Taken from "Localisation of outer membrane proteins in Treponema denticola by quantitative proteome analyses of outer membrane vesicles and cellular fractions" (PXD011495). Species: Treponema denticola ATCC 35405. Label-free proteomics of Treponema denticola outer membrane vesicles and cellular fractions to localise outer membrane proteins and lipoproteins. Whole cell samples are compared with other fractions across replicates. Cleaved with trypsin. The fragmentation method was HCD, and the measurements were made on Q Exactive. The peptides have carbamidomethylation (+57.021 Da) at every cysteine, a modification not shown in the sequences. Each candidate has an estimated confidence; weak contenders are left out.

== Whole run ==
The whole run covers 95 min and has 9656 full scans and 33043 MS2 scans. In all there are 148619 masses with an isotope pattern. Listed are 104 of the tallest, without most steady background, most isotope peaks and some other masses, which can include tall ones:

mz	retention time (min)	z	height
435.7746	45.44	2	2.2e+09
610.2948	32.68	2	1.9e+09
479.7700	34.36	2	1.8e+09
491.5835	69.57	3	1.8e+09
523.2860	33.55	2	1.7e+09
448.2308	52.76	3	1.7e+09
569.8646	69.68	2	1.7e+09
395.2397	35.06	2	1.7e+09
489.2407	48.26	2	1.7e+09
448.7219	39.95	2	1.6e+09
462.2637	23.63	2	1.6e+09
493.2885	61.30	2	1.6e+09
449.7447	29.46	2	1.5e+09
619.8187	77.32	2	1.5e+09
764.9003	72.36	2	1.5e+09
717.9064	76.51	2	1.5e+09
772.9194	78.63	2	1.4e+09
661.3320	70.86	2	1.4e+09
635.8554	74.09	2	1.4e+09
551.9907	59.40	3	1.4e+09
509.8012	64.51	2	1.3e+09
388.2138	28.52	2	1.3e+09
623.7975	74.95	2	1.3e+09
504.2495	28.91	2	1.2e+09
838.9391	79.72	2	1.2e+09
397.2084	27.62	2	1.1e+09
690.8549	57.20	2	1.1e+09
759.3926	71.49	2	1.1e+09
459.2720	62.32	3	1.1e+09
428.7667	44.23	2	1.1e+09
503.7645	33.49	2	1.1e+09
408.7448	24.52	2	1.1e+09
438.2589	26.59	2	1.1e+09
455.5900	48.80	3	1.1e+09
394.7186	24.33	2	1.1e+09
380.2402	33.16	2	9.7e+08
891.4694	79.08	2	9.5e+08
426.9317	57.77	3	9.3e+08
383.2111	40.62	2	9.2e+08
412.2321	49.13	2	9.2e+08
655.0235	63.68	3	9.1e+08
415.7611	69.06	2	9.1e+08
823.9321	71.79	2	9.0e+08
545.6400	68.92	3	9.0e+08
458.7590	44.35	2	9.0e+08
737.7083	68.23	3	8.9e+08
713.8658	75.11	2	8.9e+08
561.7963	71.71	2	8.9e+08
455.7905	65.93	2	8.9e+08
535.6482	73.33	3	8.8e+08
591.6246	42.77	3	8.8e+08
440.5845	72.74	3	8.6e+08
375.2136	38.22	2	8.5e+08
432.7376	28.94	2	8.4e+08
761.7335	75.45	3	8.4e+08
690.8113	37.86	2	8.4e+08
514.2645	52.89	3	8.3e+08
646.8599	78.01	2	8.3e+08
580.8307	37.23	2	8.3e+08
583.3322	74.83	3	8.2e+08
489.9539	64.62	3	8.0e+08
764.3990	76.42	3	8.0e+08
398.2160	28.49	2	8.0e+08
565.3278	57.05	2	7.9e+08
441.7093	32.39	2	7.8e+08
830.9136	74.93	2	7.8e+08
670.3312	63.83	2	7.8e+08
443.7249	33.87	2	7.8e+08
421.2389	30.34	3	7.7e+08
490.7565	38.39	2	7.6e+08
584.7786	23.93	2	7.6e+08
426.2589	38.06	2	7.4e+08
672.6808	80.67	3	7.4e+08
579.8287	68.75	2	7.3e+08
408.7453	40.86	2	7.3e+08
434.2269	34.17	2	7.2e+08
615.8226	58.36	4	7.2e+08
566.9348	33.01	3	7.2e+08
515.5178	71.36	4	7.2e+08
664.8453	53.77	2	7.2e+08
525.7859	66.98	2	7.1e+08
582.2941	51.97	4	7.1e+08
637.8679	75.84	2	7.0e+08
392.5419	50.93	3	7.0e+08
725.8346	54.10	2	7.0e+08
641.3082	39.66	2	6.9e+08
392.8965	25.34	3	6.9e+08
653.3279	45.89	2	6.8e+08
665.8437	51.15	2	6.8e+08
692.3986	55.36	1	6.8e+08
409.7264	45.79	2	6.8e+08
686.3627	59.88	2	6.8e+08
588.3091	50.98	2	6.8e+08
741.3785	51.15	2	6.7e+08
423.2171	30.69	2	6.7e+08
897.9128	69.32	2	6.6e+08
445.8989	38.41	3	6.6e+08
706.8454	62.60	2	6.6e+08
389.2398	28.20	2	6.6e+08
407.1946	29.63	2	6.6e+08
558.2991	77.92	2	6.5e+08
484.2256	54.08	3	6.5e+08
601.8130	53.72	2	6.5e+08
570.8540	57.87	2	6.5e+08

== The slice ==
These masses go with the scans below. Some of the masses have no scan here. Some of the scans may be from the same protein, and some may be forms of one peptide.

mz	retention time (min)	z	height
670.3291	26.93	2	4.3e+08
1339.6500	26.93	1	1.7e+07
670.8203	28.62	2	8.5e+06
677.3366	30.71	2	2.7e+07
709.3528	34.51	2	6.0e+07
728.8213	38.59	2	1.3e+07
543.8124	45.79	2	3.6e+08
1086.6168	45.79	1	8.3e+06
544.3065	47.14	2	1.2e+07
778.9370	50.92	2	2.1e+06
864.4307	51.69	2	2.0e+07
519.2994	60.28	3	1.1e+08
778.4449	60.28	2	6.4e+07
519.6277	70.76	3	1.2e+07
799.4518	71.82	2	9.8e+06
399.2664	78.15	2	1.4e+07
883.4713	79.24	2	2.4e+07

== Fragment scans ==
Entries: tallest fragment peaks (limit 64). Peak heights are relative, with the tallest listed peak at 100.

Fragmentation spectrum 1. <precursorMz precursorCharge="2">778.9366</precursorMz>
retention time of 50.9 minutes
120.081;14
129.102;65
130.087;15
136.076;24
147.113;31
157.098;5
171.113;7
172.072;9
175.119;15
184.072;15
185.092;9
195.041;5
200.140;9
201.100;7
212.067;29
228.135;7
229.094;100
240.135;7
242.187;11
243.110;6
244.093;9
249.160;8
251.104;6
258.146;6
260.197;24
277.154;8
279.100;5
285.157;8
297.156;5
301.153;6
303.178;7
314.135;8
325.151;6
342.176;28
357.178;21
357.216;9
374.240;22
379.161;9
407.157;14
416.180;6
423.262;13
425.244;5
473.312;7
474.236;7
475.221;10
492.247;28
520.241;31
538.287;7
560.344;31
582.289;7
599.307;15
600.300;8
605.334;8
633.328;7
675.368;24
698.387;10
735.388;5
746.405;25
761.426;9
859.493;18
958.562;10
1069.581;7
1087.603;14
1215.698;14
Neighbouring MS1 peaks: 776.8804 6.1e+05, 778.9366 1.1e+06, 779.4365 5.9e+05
Marked peaks: y(1) (147.11), y(2) (260.20), y(3) (374.24), y(4) (473.31), y(5) (560.34), y(6) (675.37), y(7) (746.41), y(8) (859.49), y(9) (958.56), y(10) (1087.60), y(11) (1215.70), b(2) (229.09), b(3) (342.18), b(6) (698.39), y(1)-H2O (129.10), y(1)-NH3 (130.09), y(2)-H2O (242.19), y(3)-NH3 (357.22), y(10)-H2O (1069.58), b(2)-NH3 (212.07), b(3)-NH3 (325.15), b(5)-NH3 (582.29), a(2) (201.10), int(NI-CO) (200.14), int(NI) (228.14), int(KE-H2O) (240.14), int(KE) (258.15), int(SVN) (301.15), int(N(deam)SVN) (416.18)
Call: NNIKEVIAN(deam)SVNLK
Probability correct: 0.99

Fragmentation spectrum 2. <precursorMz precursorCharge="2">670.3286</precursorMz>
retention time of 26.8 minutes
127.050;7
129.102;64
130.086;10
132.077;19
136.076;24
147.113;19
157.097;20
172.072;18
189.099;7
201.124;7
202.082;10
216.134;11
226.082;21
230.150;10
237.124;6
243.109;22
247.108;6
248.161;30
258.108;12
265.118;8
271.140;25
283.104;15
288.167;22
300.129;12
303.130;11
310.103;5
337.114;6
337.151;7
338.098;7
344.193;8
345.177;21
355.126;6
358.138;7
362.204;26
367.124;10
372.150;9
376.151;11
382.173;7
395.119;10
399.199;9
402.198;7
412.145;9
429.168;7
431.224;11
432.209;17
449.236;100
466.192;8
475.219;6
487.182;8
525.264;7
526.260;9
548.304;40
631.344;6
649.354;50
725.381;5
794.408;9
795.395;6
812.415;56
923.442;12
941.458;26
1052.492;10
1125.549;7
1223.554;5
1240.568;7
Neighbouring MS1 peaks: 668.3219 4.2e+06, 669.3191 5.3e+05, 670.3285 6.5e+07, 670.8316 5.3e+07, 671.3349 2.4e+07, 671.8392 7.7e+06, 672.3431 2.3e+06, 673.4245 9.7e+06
Marked peaks: y(1) (147.11), y(2) (248.16), y(3) (362.20), y(4) (449.24), y(5) (548.30), y(6) (649.35), y(7) (812.42), y(8) (941.46), b(2) (157.10), b(3) (271.14), b(4) (399.20), y(1)-NH3 (130.09), y(2)-H2O (230.15), y(3)-H2O (344.19), y(3)-NH3 (345.18), y(4)-H2O (431.22), y(4)-NH3 (432.21), y(6)-H2O (631.34), y(7)-H2O (794.41), y(7)-NH3 (795.40), y(8)-H2O (923.44), y(9)-NH3 (1052.49), y(9)-H2O^2+ (526.26), y(11)-NH3 (1223.55), b(4)-NH3 (382.17), a(2) (129.10), int(GN) (172.07), int(TV) (201.12), int(SN) (202.08), int(YT-CO) (237.12), int(NQ) (243.11), int(YT-H2O) (247.11), int(QE) (258.11), int(YT) (265.12), int(GNQ) (300.13), int(SNT) (303.13), int(NQE) (372.15), int(TVSN) (402.20), imm Y (136.08)
Call: VGNQEYTVSNTK
Probability correct: 0.99

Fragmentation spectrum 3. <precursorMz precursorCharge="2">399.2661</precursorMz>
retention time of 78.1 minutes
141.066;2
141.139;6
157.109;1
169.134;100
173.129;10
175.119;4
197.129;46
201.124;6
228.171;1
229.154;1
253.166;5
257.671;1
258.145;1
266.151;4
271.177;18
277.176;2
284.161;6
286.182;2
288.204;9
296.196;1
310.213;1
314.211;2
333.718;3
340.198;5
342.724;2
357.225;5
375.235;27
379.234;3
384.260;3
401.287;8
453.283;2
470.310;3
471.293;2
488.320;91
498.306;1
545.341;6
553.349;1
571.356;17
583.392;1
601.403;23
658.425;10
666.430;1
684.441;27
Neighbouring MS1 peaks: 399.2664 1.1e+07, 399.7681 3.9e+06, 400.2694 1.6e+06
Marked peaks: y(2) (288.20), y(3) (401.29), y(4) (488.32), y(5) (601.40), y(6) (658.43), b(2) (197.13), b(3) (310.21), b(6) (666.43), b(6)^2+ (333.72), y(2)-NH3 (271.18), y(3)-NH3 (384.26), y(4)-H2O (470.31), y(4)-NH3 (471.29), y(5)-H2O (583.39), b(4)-H2O (379.23), a(2) (169.13), int(LS-CO) (173.13), int(LS) (201.12), int(GLS) (258.15), int(SIR) (357.23)
Call: (+26)-LGLSIRL
Probability correct: 0.80

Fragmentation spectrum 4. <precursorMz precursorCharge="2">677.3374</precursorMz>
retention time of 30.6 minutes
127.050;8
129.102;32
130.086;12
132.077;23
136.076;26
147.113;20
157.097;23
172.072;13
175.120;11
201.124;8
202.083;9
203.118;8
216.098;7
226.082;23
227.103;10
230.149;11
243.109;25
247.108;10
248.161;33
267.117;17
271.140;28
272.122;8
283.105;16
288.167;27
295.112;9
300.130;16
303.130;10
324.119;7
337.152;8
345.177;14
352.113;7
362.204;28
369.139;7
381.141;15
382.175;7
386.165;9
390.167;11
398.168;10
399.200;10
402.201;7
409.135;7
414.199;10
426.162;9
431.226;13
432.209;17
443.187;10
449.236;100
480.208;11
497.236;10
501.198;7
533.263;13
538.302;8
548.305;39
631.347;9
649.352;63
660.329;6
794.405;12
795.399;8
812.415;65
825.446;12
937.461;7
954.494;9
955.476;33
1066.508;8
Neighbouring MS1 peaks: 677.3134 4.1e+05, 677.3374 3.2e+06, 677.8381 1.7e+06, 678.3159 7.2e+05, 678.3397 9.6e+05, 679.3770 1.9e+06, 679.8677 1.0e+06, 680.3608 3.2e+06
Compared with scan 2, this peptide measures about 14.02 Da heavier. Shared peaks include that scan's b(4), y(1), y(2), y(3), y(4), y(5), y(6) and y(7). Shifted by that mass: scan 2's y(8) to 955.48.
Marked peaks: y(1) (147.11), y(2) (248.16), y(3) (362.20), y(4) (449.24), y(5) (548.31), y(6) (649.35), y(7) (812.42), y(8) (955.48), b(2) (157.10), b(3) (271.14), b(4) (399.20), y(1)-NH3 (130.09), y(2)-H2O (230.15), y(3)-NH3 (345.18), y(4)-H2O (431.23), y(4)-NH3 (432.21), y(6)-H2O (631.35), y(7)-H2O (794.41), y(8)-H2O (937.46), y(9)-NH3 (1066.51), y(9)-H2O^2+ (533.26), b(4)-NH3 (382.18), a(2) (129.10), int(GN) (172.07), int(TV) (201.12), int(SN) (202.08), int(NT) (216.10), int(NQ) (243.11), int(GNQ) (300.13), int(SNT) (303.13), int(NQE(me)) (386.17), int(TVSN) (402.20), int(GNQE(me)) (443.19), imm Y (136.08)
Call: VGNQE(me)YTVSNTK
Probability correct: 0.90

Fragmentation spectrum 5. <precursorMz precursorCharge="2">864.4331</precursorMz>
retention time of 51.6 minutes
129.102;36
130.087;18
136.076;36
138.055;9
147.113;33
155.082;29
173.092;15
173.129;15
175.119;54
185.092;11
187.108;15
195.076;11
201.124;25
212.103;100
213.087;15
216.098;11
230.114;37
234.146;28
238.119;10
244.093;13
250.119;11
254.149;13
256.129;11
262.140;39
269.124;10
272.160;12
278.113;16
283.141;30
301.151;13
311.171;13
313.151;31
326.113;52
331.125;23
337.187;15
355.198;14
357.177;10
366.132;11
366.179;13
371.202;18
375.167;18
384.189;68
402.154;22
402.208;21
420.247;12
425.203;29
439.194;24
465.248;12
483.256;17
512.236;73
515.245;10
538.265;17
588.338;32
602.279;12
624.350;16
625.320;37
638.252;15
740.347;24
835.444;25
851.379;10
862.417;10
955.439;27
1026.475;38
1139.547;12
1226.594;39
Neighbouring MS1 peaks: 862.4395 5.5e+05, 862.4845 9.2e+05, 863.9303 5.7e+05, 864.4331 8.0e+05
Marked peaks: y(1) (147.11), y(2) (262.14), y(3) (425.20), y(4) (512.24), y(5) (625.32), y(6) (740.35), y(8) (955.44), y(9) (1026.48), y(11) (1226.59), b(2) (173.09), b(3) (301.15), y(1)-H2O (129.10), y(1)-NH3 (130.09), y(7)-NH3 (851.38), b(2)-H2O (155.08), b(3)-H2O (283.14), b(4)-H2O (384.19), b(5)-H2O (483.26), int(SIA-H2O) (254.15), int(SIA) (272.16), int(SQD) (331.13), int(QDI) (357.18), int(SYD) (366.13), imm Y (136.08)
Call: ATQTVSIASQDISYDK at M+1
Probability correct: 0.99

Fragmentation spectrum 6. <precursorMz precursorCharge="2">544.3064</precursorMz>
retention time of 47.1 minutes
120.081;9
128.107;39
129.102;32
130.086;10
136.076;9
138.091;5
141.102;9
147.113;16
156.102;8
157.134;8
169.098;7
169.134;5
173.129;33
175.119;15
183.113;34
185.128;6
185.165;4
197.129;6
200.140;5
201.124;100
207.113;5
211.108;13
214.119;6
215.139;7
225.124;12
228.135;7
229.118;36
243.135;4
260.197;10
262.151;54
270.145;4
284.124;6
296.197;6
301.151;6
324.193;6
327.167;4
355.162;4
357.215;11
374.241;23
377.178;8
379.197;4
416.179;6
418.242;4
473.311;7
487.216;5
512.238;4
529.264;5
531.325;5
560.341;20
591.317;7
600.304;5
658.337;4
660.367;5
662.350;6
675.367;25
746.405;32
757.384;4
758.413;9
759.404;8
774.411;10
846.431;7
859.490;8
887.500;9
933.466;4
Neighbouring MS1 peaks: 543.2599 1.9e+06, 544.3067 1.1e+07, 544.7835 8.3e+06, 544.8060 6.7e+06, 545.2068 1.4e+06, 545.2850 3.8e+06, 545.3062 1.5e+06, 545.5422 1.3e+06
Relative to scan 1, the neutral mass is about 469.26 Da lighter. The peaks in common include that scan's y(1), y(2), y(3), y(4), y(5), y(6), y(7) and y(8).
Marked peaks: y(1) (147.11), y(2) (260.20), y(3) (374.24), y(4) (473.31), y(5) (560.34), y(6) (675.37), y(7) (746.41), y(8) (859.49), b(2) (229.12), y(1)-H2O (129.10), y(1)-NH3 (130.09), y(3)-NH3 (357.22), y(6)-NH3 (658.34), b(2)-H2O (211.11), b(3)-H2O (324.19), a(2) (201.12), int(IA-CO) (157.13), int(IA) (185.13), int(NL-CO) (200.14), int(VN) (214.12), int(NL) (228.14), int(SVN) (301.15), int(N(deam)SVN) (416.18)
Call: EVIAN(deam)SVNLK
Probability correct: 0.99

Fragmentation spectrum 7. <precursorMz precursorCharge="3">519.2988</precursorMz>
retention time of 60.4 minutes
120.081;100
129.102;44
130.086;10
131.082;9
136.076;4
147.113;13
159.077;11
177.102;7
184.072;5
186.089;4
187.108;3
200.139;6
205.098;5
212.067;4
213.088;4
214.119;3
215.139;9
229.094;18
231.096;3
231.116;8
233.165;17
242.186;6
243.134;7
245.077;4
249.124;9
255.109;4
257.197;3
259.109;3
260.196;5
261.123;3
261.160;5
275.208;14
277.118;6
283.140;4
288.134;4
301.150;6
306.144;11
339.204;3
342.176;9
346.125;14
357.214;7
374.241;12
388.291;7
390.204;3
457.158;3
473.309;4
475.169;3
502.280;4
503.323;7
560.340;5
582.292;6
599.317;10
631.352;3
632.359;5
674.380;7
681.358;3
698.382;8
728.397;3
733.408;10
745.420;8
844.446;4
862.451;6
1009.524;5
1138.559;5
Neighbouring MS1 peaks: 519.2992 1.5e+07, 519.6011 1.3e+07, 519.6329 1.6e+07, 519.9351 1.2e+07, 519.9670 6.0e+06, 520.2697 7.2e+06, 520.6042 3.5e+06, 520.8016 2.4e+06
Relative to scan 1, this peptide measures about 0.98 Da lighter. The peaks in common include scan 1's b(2), b(3), b(6), y(1), y(2), y(3), y(4) and y(5). Moved by the same mass: that scan's y(6) to 674.38, y(7) to 745.42.
Marked peaks: y(1) (147.11), y(2) (260.20), y(3) (374.24), y(4) (473.31), y(5) (560.34), y(6) (674.38), y(7) (745.42), b(2) (229.09), b(3) (342.18), b(5) (599.32), b(6) (698.38), y(1)-H2O (129.10), y(1)-NH3 (130.09), y(2)-H2O (242.19), y(3)-NH3 (357.21), y(7)-NH3 (728.40), b(2)-NH3 (212.07), b(5)-NH3 (582.29), b(6)-NH3 (681.36), int(NSV-H2O) (283.14), int(NSV) (301.15)
Call: NNIKEVIANSVNLK
Probability correct: 0.99
Probably mixed in: TGFIEFETEDIKK, 3+, precursor 519.60. Ions: b(2) (159.08), y(2) (275.21), b(3) (306.14), y(3) (388.29), y(5) (632.36), y(6) (733.41), y(7) (862.45), y(8) (1009.52), y(9) (1138.56)

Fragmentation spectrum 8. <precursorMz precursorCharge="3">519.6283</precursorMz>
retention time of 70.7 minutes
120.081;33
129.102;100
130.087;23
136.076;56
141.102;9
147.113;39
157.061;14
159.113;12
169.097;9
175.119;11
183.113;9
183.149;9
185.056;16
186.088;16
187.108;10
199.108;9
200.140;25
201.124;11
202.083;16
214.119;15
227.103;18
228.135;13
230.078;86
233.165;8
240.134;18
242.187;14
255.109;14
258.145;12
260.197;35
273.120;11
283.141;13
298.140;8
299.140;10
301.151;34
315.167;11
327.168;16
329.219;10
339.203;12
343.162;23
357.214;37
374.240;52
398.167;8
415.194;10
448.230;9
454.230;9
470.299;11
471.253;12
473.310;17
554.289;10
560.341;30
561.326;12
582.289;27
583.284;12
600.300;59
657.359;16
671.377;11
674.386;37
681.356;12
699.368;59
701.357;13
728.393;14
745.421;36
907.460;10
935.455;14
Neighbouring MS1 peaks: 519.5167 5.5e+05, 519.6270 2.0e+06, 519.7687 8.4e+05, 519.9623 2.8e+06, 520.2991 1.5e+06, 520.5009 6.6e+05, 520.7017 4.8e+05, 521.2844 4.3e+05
The same neutral mass as scan 1, at another charge, but 20 min later. A modification may sit on another residue here, which would move the fragments between the two sites. Shared peaks include that scan's y(1), y(2), y(3), y(4) and y(5).
Marked peaks: y(1) (147.11), y(2) (260.20), y(3) (374.24), y(4) (473.31), y(5) (560.34), y(6) (674.39), y(7) (745.42), b(2) (230.08), b(3) (343.16), b(4) (471.25), b(5) (600.30), b(6) (699.37), y(1)-H2O (129.10), y(1)-NH3 (130.09), y(2)-H2O (242.19), y(3)-NH3 (357.21), y(6)-NH3 (657.36), y(7)-NH3 (728.39), b(4)-NH3 (454.23), b(5)-H2O (582.29), b(6)-H2O (681.36), a(2) (202.08), a(3) (315.17), a(6) (671.38), int(SV-CO) (159.11), int(SV-H2O) (169.10), int(AN) (186.09), int(SV) (187.11), int(NI-CO) (200.14), int(VN) (214.12), int(NI) (228.14), int(KE-H2O) (240.13), int(ANS-H2O) (255.11), int(KE) (258.15), int(ANS) (273.12), int(NSV-H2O) (283.14), int(NSV) (301.15), int(NSVN) (415.19), int(IKEV) (470.30)
Call: N(deam)NIKEVIANSVNLK
Probability correct: 0.50
Could also be: NN(deam)IKEVIANSVNLK, 0.45

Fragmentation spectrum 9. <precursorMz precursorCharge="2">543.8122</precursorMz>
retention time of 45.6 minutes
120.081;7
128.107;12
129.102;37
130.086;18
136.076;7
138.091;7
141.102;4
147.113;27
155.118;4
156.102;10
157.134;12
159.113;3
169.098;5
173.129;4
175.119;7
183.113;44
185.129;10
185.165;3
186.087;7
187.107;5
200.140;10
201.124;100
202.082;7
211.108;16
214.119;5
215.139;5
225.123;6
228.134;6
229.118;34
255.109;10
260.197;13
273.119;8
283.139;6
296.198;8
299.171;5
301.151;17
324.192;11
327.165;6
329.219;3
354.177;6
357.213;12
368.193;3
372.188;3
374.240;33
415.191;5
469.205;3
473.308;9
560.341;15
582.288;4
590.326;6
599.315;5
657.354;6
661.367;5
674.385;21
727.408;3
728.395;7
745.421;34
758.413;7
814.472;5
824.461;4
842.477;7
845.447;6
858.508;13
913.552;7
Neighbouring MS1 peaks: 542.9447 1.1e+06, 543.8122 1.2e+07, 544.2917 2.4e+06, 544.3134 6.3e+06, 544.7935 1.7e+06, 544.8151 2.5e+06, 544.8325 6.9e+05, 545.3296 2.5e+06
Against scan 6, the neutral mass is about 0.99 Da lighter. The peaks in common include scan 6's b(2), y(1), y(2), y(3), y(4) and y(5). Shifted by that mass: that scan's y(6) to 674.39, y(7) to 745.42, y(8) to 858.51.
Marked peaks: y(1) (147.11), y(2) (260.20), y(3) (374.24), y(4) (473.31), y(5) (560.34), y(6) (674.39), y(7) (745.42), y(8) (858.51), b(2) (229.12), y(1)-H2O (129.10), y(1)-NH3 (130.09), y(3)-NH3 (357.21), y(6)-NH3 (657.35), y(7)-H2O (727.41), y(7)-NH3 (728.40), b(2)-H2O (211.11), b(3)-H2O (324.19), a(2) (201.12), int(IA-CO) (157.13), int(SV-CO) (159.11), int(SV-H2O) (169.10), int(IA) (185.13), int(AN) (186.09), int(SV) (187.11), int(NL-CO) (200.14), int(NS) (202.08), int(VN) (214.12), int(NL) (228.13), int(ANS-H2O) (255.11), int(ANS) (273.12), int(NSV-H2O) (283.14), int(IAN) (299.17), int(NSV) (301.15), int(ANSV) (372.19), int(NSVN) (415.19)
Call: EVIANSVNLK
Probability correct: 0.99

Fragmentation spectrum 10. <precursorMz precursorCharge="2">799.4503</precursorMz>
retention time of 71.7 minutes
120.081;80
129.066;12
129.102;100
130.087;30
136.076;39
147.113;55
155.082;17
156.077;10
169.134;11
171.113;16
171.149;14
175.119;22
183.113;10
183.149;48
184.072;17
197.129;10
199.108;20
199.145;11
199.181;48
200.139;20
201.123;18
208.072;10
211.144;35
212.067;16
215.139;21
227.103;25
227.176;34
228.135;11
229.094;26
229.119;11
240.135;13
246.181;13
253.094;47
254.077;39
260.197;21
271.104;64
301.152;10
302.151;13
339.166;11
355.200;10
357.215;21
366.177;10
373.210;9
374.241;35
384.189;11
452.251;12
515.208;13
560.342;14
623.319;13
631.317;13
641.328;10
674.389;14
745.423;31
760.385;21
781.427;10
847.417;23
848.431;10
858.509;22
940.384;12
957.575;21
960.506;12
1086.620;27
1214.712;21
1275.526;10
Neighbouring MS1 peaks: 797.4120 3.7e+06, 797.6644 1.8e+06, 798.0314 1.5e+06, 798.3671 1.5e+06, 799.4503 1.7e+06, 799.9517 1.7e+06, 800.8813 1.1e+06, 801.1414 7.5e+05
Compared with scan 7, this peptide measures about 42.01 Da heavier. The peaks in common include that scan's y(1), y(2), y(3), y(5), y(6) and y(7). Shifted by that mass: scan 7's b(2) to 271.10, b(3) to 384.19, b(5) to 641.33.
Marked peaks: y(1) (147.11), y(2) (260.20), y(3) (374.24), y(5) (560.34), y(6) (674.39), y(7) (745.42), y(8) (858.51), y(9) (957.58), y(10) (1086.62), y(11) (1214.71), b(2) (271.10), b(3) (384.19), b(5) (641.33), y(1)-H2O (129.10), y(1)-NH3 (130.09), y(3)-NH3 (357.22), b(2)-H2O (253.09), b(2)-NH3 (254.08), b(3)-H2O (366.18), b(5)-H2O (623.32), a(1) (129.07), int(NSV) (301.15)
Call: (ac)-NNIKEVIANSVNLK
Probability correct: 0.85

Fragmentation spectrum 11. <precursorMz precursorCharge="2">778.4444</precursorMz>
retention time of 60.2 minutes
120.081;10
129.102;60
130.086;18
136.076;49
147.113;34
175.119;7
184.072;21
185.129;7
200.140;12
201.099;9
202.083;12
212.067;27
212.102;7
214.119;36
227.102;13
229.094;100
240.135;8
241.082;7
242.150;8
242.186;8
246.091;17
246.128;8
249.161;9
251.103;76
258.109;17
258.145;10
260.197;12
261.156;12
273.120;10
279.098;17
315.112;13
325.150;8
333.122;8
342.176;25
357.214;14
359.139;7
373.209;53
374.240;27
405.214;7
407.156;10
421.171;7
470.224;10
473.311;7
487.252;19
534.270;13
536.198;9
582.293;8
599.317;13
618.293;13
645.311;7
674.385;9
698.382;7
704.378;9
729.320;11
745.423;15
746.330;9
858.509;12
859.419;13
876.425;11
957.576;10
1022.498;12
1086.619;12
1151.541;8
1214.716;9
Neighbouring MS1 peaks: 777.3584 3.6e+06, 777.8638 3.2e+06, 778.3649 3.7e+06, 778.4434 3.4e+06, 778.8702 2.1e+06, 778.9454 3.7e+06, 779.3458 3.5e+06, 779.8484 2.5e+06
The same neutral mass as scan 7, in a different charge state and at about the same time. Recurring here: that scan's b(5), b(6), y(1), y(2), y(3), y(4), y(6) and y(7).
Marked peaks: y(1) (147.11), y(2) (260.20), y(3) (374.24), y(4) (473.31), y(6) (674.39), y(7) (745.42), y(8) (858.51), y(9) (957.58), y(10) (1086.62), y(11) (1214.72), b(2) (229.09), b(3) (342.18), b(5) (599.32), b(6) (698.38), y(1)-H2O (129.10), y(1)-NH3 (130.09), y(2)-H2O (242.19), y(3)-NH3 (357.21), b(2)-NH3 (212.07), b(3)-NH3 (325.15), b(5)-NH3 (582.29), a(2) (201.10), int(NS-H2O) (184.07), int(IA) (185.13), int(NS) (202.08), int(VN) (214.12), int(KE-H2O) (240.14), int(KE) (258.15), int(ANS) (273.12)
Call: NNIKEVIANSVNLK
Probability correct: 0.99

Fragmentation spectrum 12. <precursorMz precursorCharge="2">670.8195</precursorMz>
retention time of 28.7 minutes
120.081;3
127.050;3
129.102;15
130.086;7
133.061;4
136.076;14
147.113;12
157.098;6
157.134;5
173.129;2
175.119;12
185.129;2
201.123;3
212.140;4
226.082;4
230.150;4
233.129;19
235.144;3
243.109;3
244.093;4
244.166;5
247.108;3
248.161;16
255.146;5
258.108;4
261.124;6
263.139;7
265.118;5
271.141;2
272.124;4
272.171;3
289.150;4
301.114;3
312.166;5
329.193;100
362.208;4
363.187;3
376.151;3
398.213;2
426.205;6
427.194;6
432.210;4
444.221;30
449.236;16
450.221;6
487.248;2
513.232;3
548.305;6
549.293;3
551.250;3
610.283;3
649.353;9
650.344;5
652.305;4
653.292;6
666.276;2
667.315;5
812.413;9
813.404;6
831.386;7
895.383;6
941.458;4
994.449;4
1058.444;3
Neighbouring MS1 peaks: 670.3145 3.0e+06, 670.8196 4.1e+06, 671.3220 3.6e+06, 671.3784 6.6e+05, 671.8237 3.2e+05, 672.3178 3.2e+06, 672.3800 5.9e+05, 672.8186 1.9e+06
Compared with scan 2, this peptide measures about 0.98 Da heavier. The peaks in common include that scan's y(1), y(2), y(3), y(4), y(5), y(6), y(7) and y(8). Moved by the same mass: that scan's b(3) to 272.12.
Marked peaks: y(1) (147.11), y(2) (248.16), y(3) (362.21), y(4) (449.24), y(5) (548.31), y(6) (649.35), y(7) (812.41), y(8) (941.46), b(2) (157.10), b(3) (272.12), y(1)-NH3 (130.09), y(2)-H2O (230.15), y(4)-NH3 (432.21), a(2) (129.10), int(GN(deam)Q) (301.11), imm Y (136.08)
Call: VGN(deam)QEYTVSNTK
Probability correct: 0.85
Could also be: VGNQ(deam)EYTVSNTK, 0.10

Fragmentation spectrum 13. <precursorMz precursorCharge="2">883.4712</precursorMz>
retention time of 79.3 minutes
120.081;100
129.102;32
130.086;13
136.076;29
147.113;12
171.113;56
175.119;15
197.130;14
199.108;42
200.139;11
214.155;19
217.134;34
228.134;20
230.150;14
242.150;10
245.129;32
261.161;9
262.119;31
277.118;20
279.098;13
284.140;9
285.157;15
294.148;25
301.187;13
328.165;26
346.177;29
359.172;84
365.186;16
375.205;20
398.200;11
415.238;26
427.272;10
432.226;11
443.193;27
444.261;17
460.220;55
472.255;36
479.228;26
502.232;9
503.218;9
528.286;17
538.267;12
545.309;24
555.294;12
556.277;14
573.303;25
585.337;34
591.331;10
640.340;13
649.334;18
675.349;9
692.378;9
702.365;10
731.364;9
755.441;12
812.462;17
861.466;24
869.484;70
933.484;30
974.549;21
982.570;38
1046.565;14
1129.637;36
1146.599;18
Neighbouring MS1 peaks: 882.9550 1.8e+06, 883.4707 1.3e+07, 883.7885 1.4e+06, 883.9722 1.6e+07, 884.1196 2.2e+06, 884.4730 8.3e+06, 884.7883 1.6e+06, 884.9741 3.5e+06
Marked peaks: y(1) (147.11), y(2) (294.15), y(3) (365.19), y(4) (479.23), y(6) (649.33), y(10) (933.48), y(11) (1046.57), b(2) (199.11), b(3) (346.18), b(4) (460.22), b(5) (573.30), y(1)-H2O (129.10), y(1)-NH3 (130.09), y(2)-CH4SO (230.15), y(2)-NH3 (277.12), y(3)-CH4SO (301.19), y(6)-CH4SO (585.34), y(8)-CH4SO (755.44), y(9)-CH4SO (812.46), y(10)-CH4SO (869.48), y(11)-CH4SO (982.57), y(12)-CH4SO (1129.64), b(3)-H2O (328.17), b(4)-NH3 (443.19), b(5)-H2O (555.29), b(5)-NH3 (556.28), b(6)-H2O (702.37), a(2) (171.11), a(4) (432.23), a(5) (545.31), int(LGG) (228.13), int(GLN) (285.16), int(PFN) (359.17), int(FNL) (375.21), int(PFNL) (472.26), imm F (120.08)
Call: TPFNLFLGGGLGLNAM(ox)K
Probability correct: 0.99

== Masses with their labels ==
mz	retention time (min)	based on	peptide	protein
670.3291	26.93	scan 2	VGNQEYTVSNTK	Outer membrane protein beta-barrel domain-containing protein (Q73JA2)
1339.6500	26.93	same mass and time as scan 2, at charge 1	VGNQEYTVSNTK	Outer membrane protein beta-barrel domain-containing protein (Q73JA2)
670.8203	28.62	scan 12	VGN(deam)QEYTVSNTK (site uncertain)	Outer membrane protein beta-barrel domain-containing protein (Q73JA2)
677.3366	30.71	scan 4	VGNQE(me)YTVSNTK	Outer membrane protein beta-barrel domain-containing protein (Q73JA2)
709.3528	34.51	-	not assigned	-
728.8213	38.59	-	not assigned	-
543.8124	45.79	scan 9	EVIANSVNLK	Outer membrane protein beta-barrel domain-containing protein (Q73JA2)
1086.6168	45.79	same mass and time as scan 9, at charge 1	EVIANSVNLK	Outer membrane protein beta-barrel domain-containing protein (Q73JA2)
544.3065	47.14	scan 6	EVIAN(deam)SVNLK	Outer membrane protein beta-barrel domain-containing protein (Q73JA2)
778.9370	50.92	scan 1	NNIKEVIAN(deam)SVNLK	Outer membrane protein beta-barrel domain-containing protein (Q73JA2)
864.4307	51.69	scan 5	ATQTVSIASQDISYDK at M+1	Outer membrane protein beta-barrel domain-containing protein (Q73JA2)
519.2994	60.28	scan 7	NNIKEVIANSVNLK	Outer membrane protein beta-barrel domain-containing protein (Q73JA2)
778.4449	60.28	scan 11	NNIKEVIANSVNLK	Outer membrane protein beta-barrel domain-containing protein (Q73JA2)
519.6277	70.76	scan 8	N(deam)NIKEVIANSVNLK (site uncertain)	Outer membrane protein beta-barrel domain-containing protein (Q73JA2)
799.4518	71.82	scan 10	(ac)-NNIKEVIANSVNLK	Outer membrane protein beta-barrel domain-containing protein (Q73JA2)
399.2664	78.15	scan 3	(+26)-LGLSIRL (uncertain)	Outer membrane protein beta-barrel domain-containing protein (Q73JA2), if the peptide is right
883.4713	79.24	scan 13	TPFNLFLGGGLGLNAM(ox)K	Outer membrane protein beta-barrel domain-containing protein (Q73JA2)

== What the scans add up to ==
- Scans 1, 2, 4, 5, 6, 7, 8, 9, 10, 11, 12 and 13: 5 peptides of Outer membrane protein beta-barrel domain-containing protein (TDE_2673, Q73JA2). These scans cover residues 127-159 and 203-228 of its 235 residues. Scan 3 may belong here too.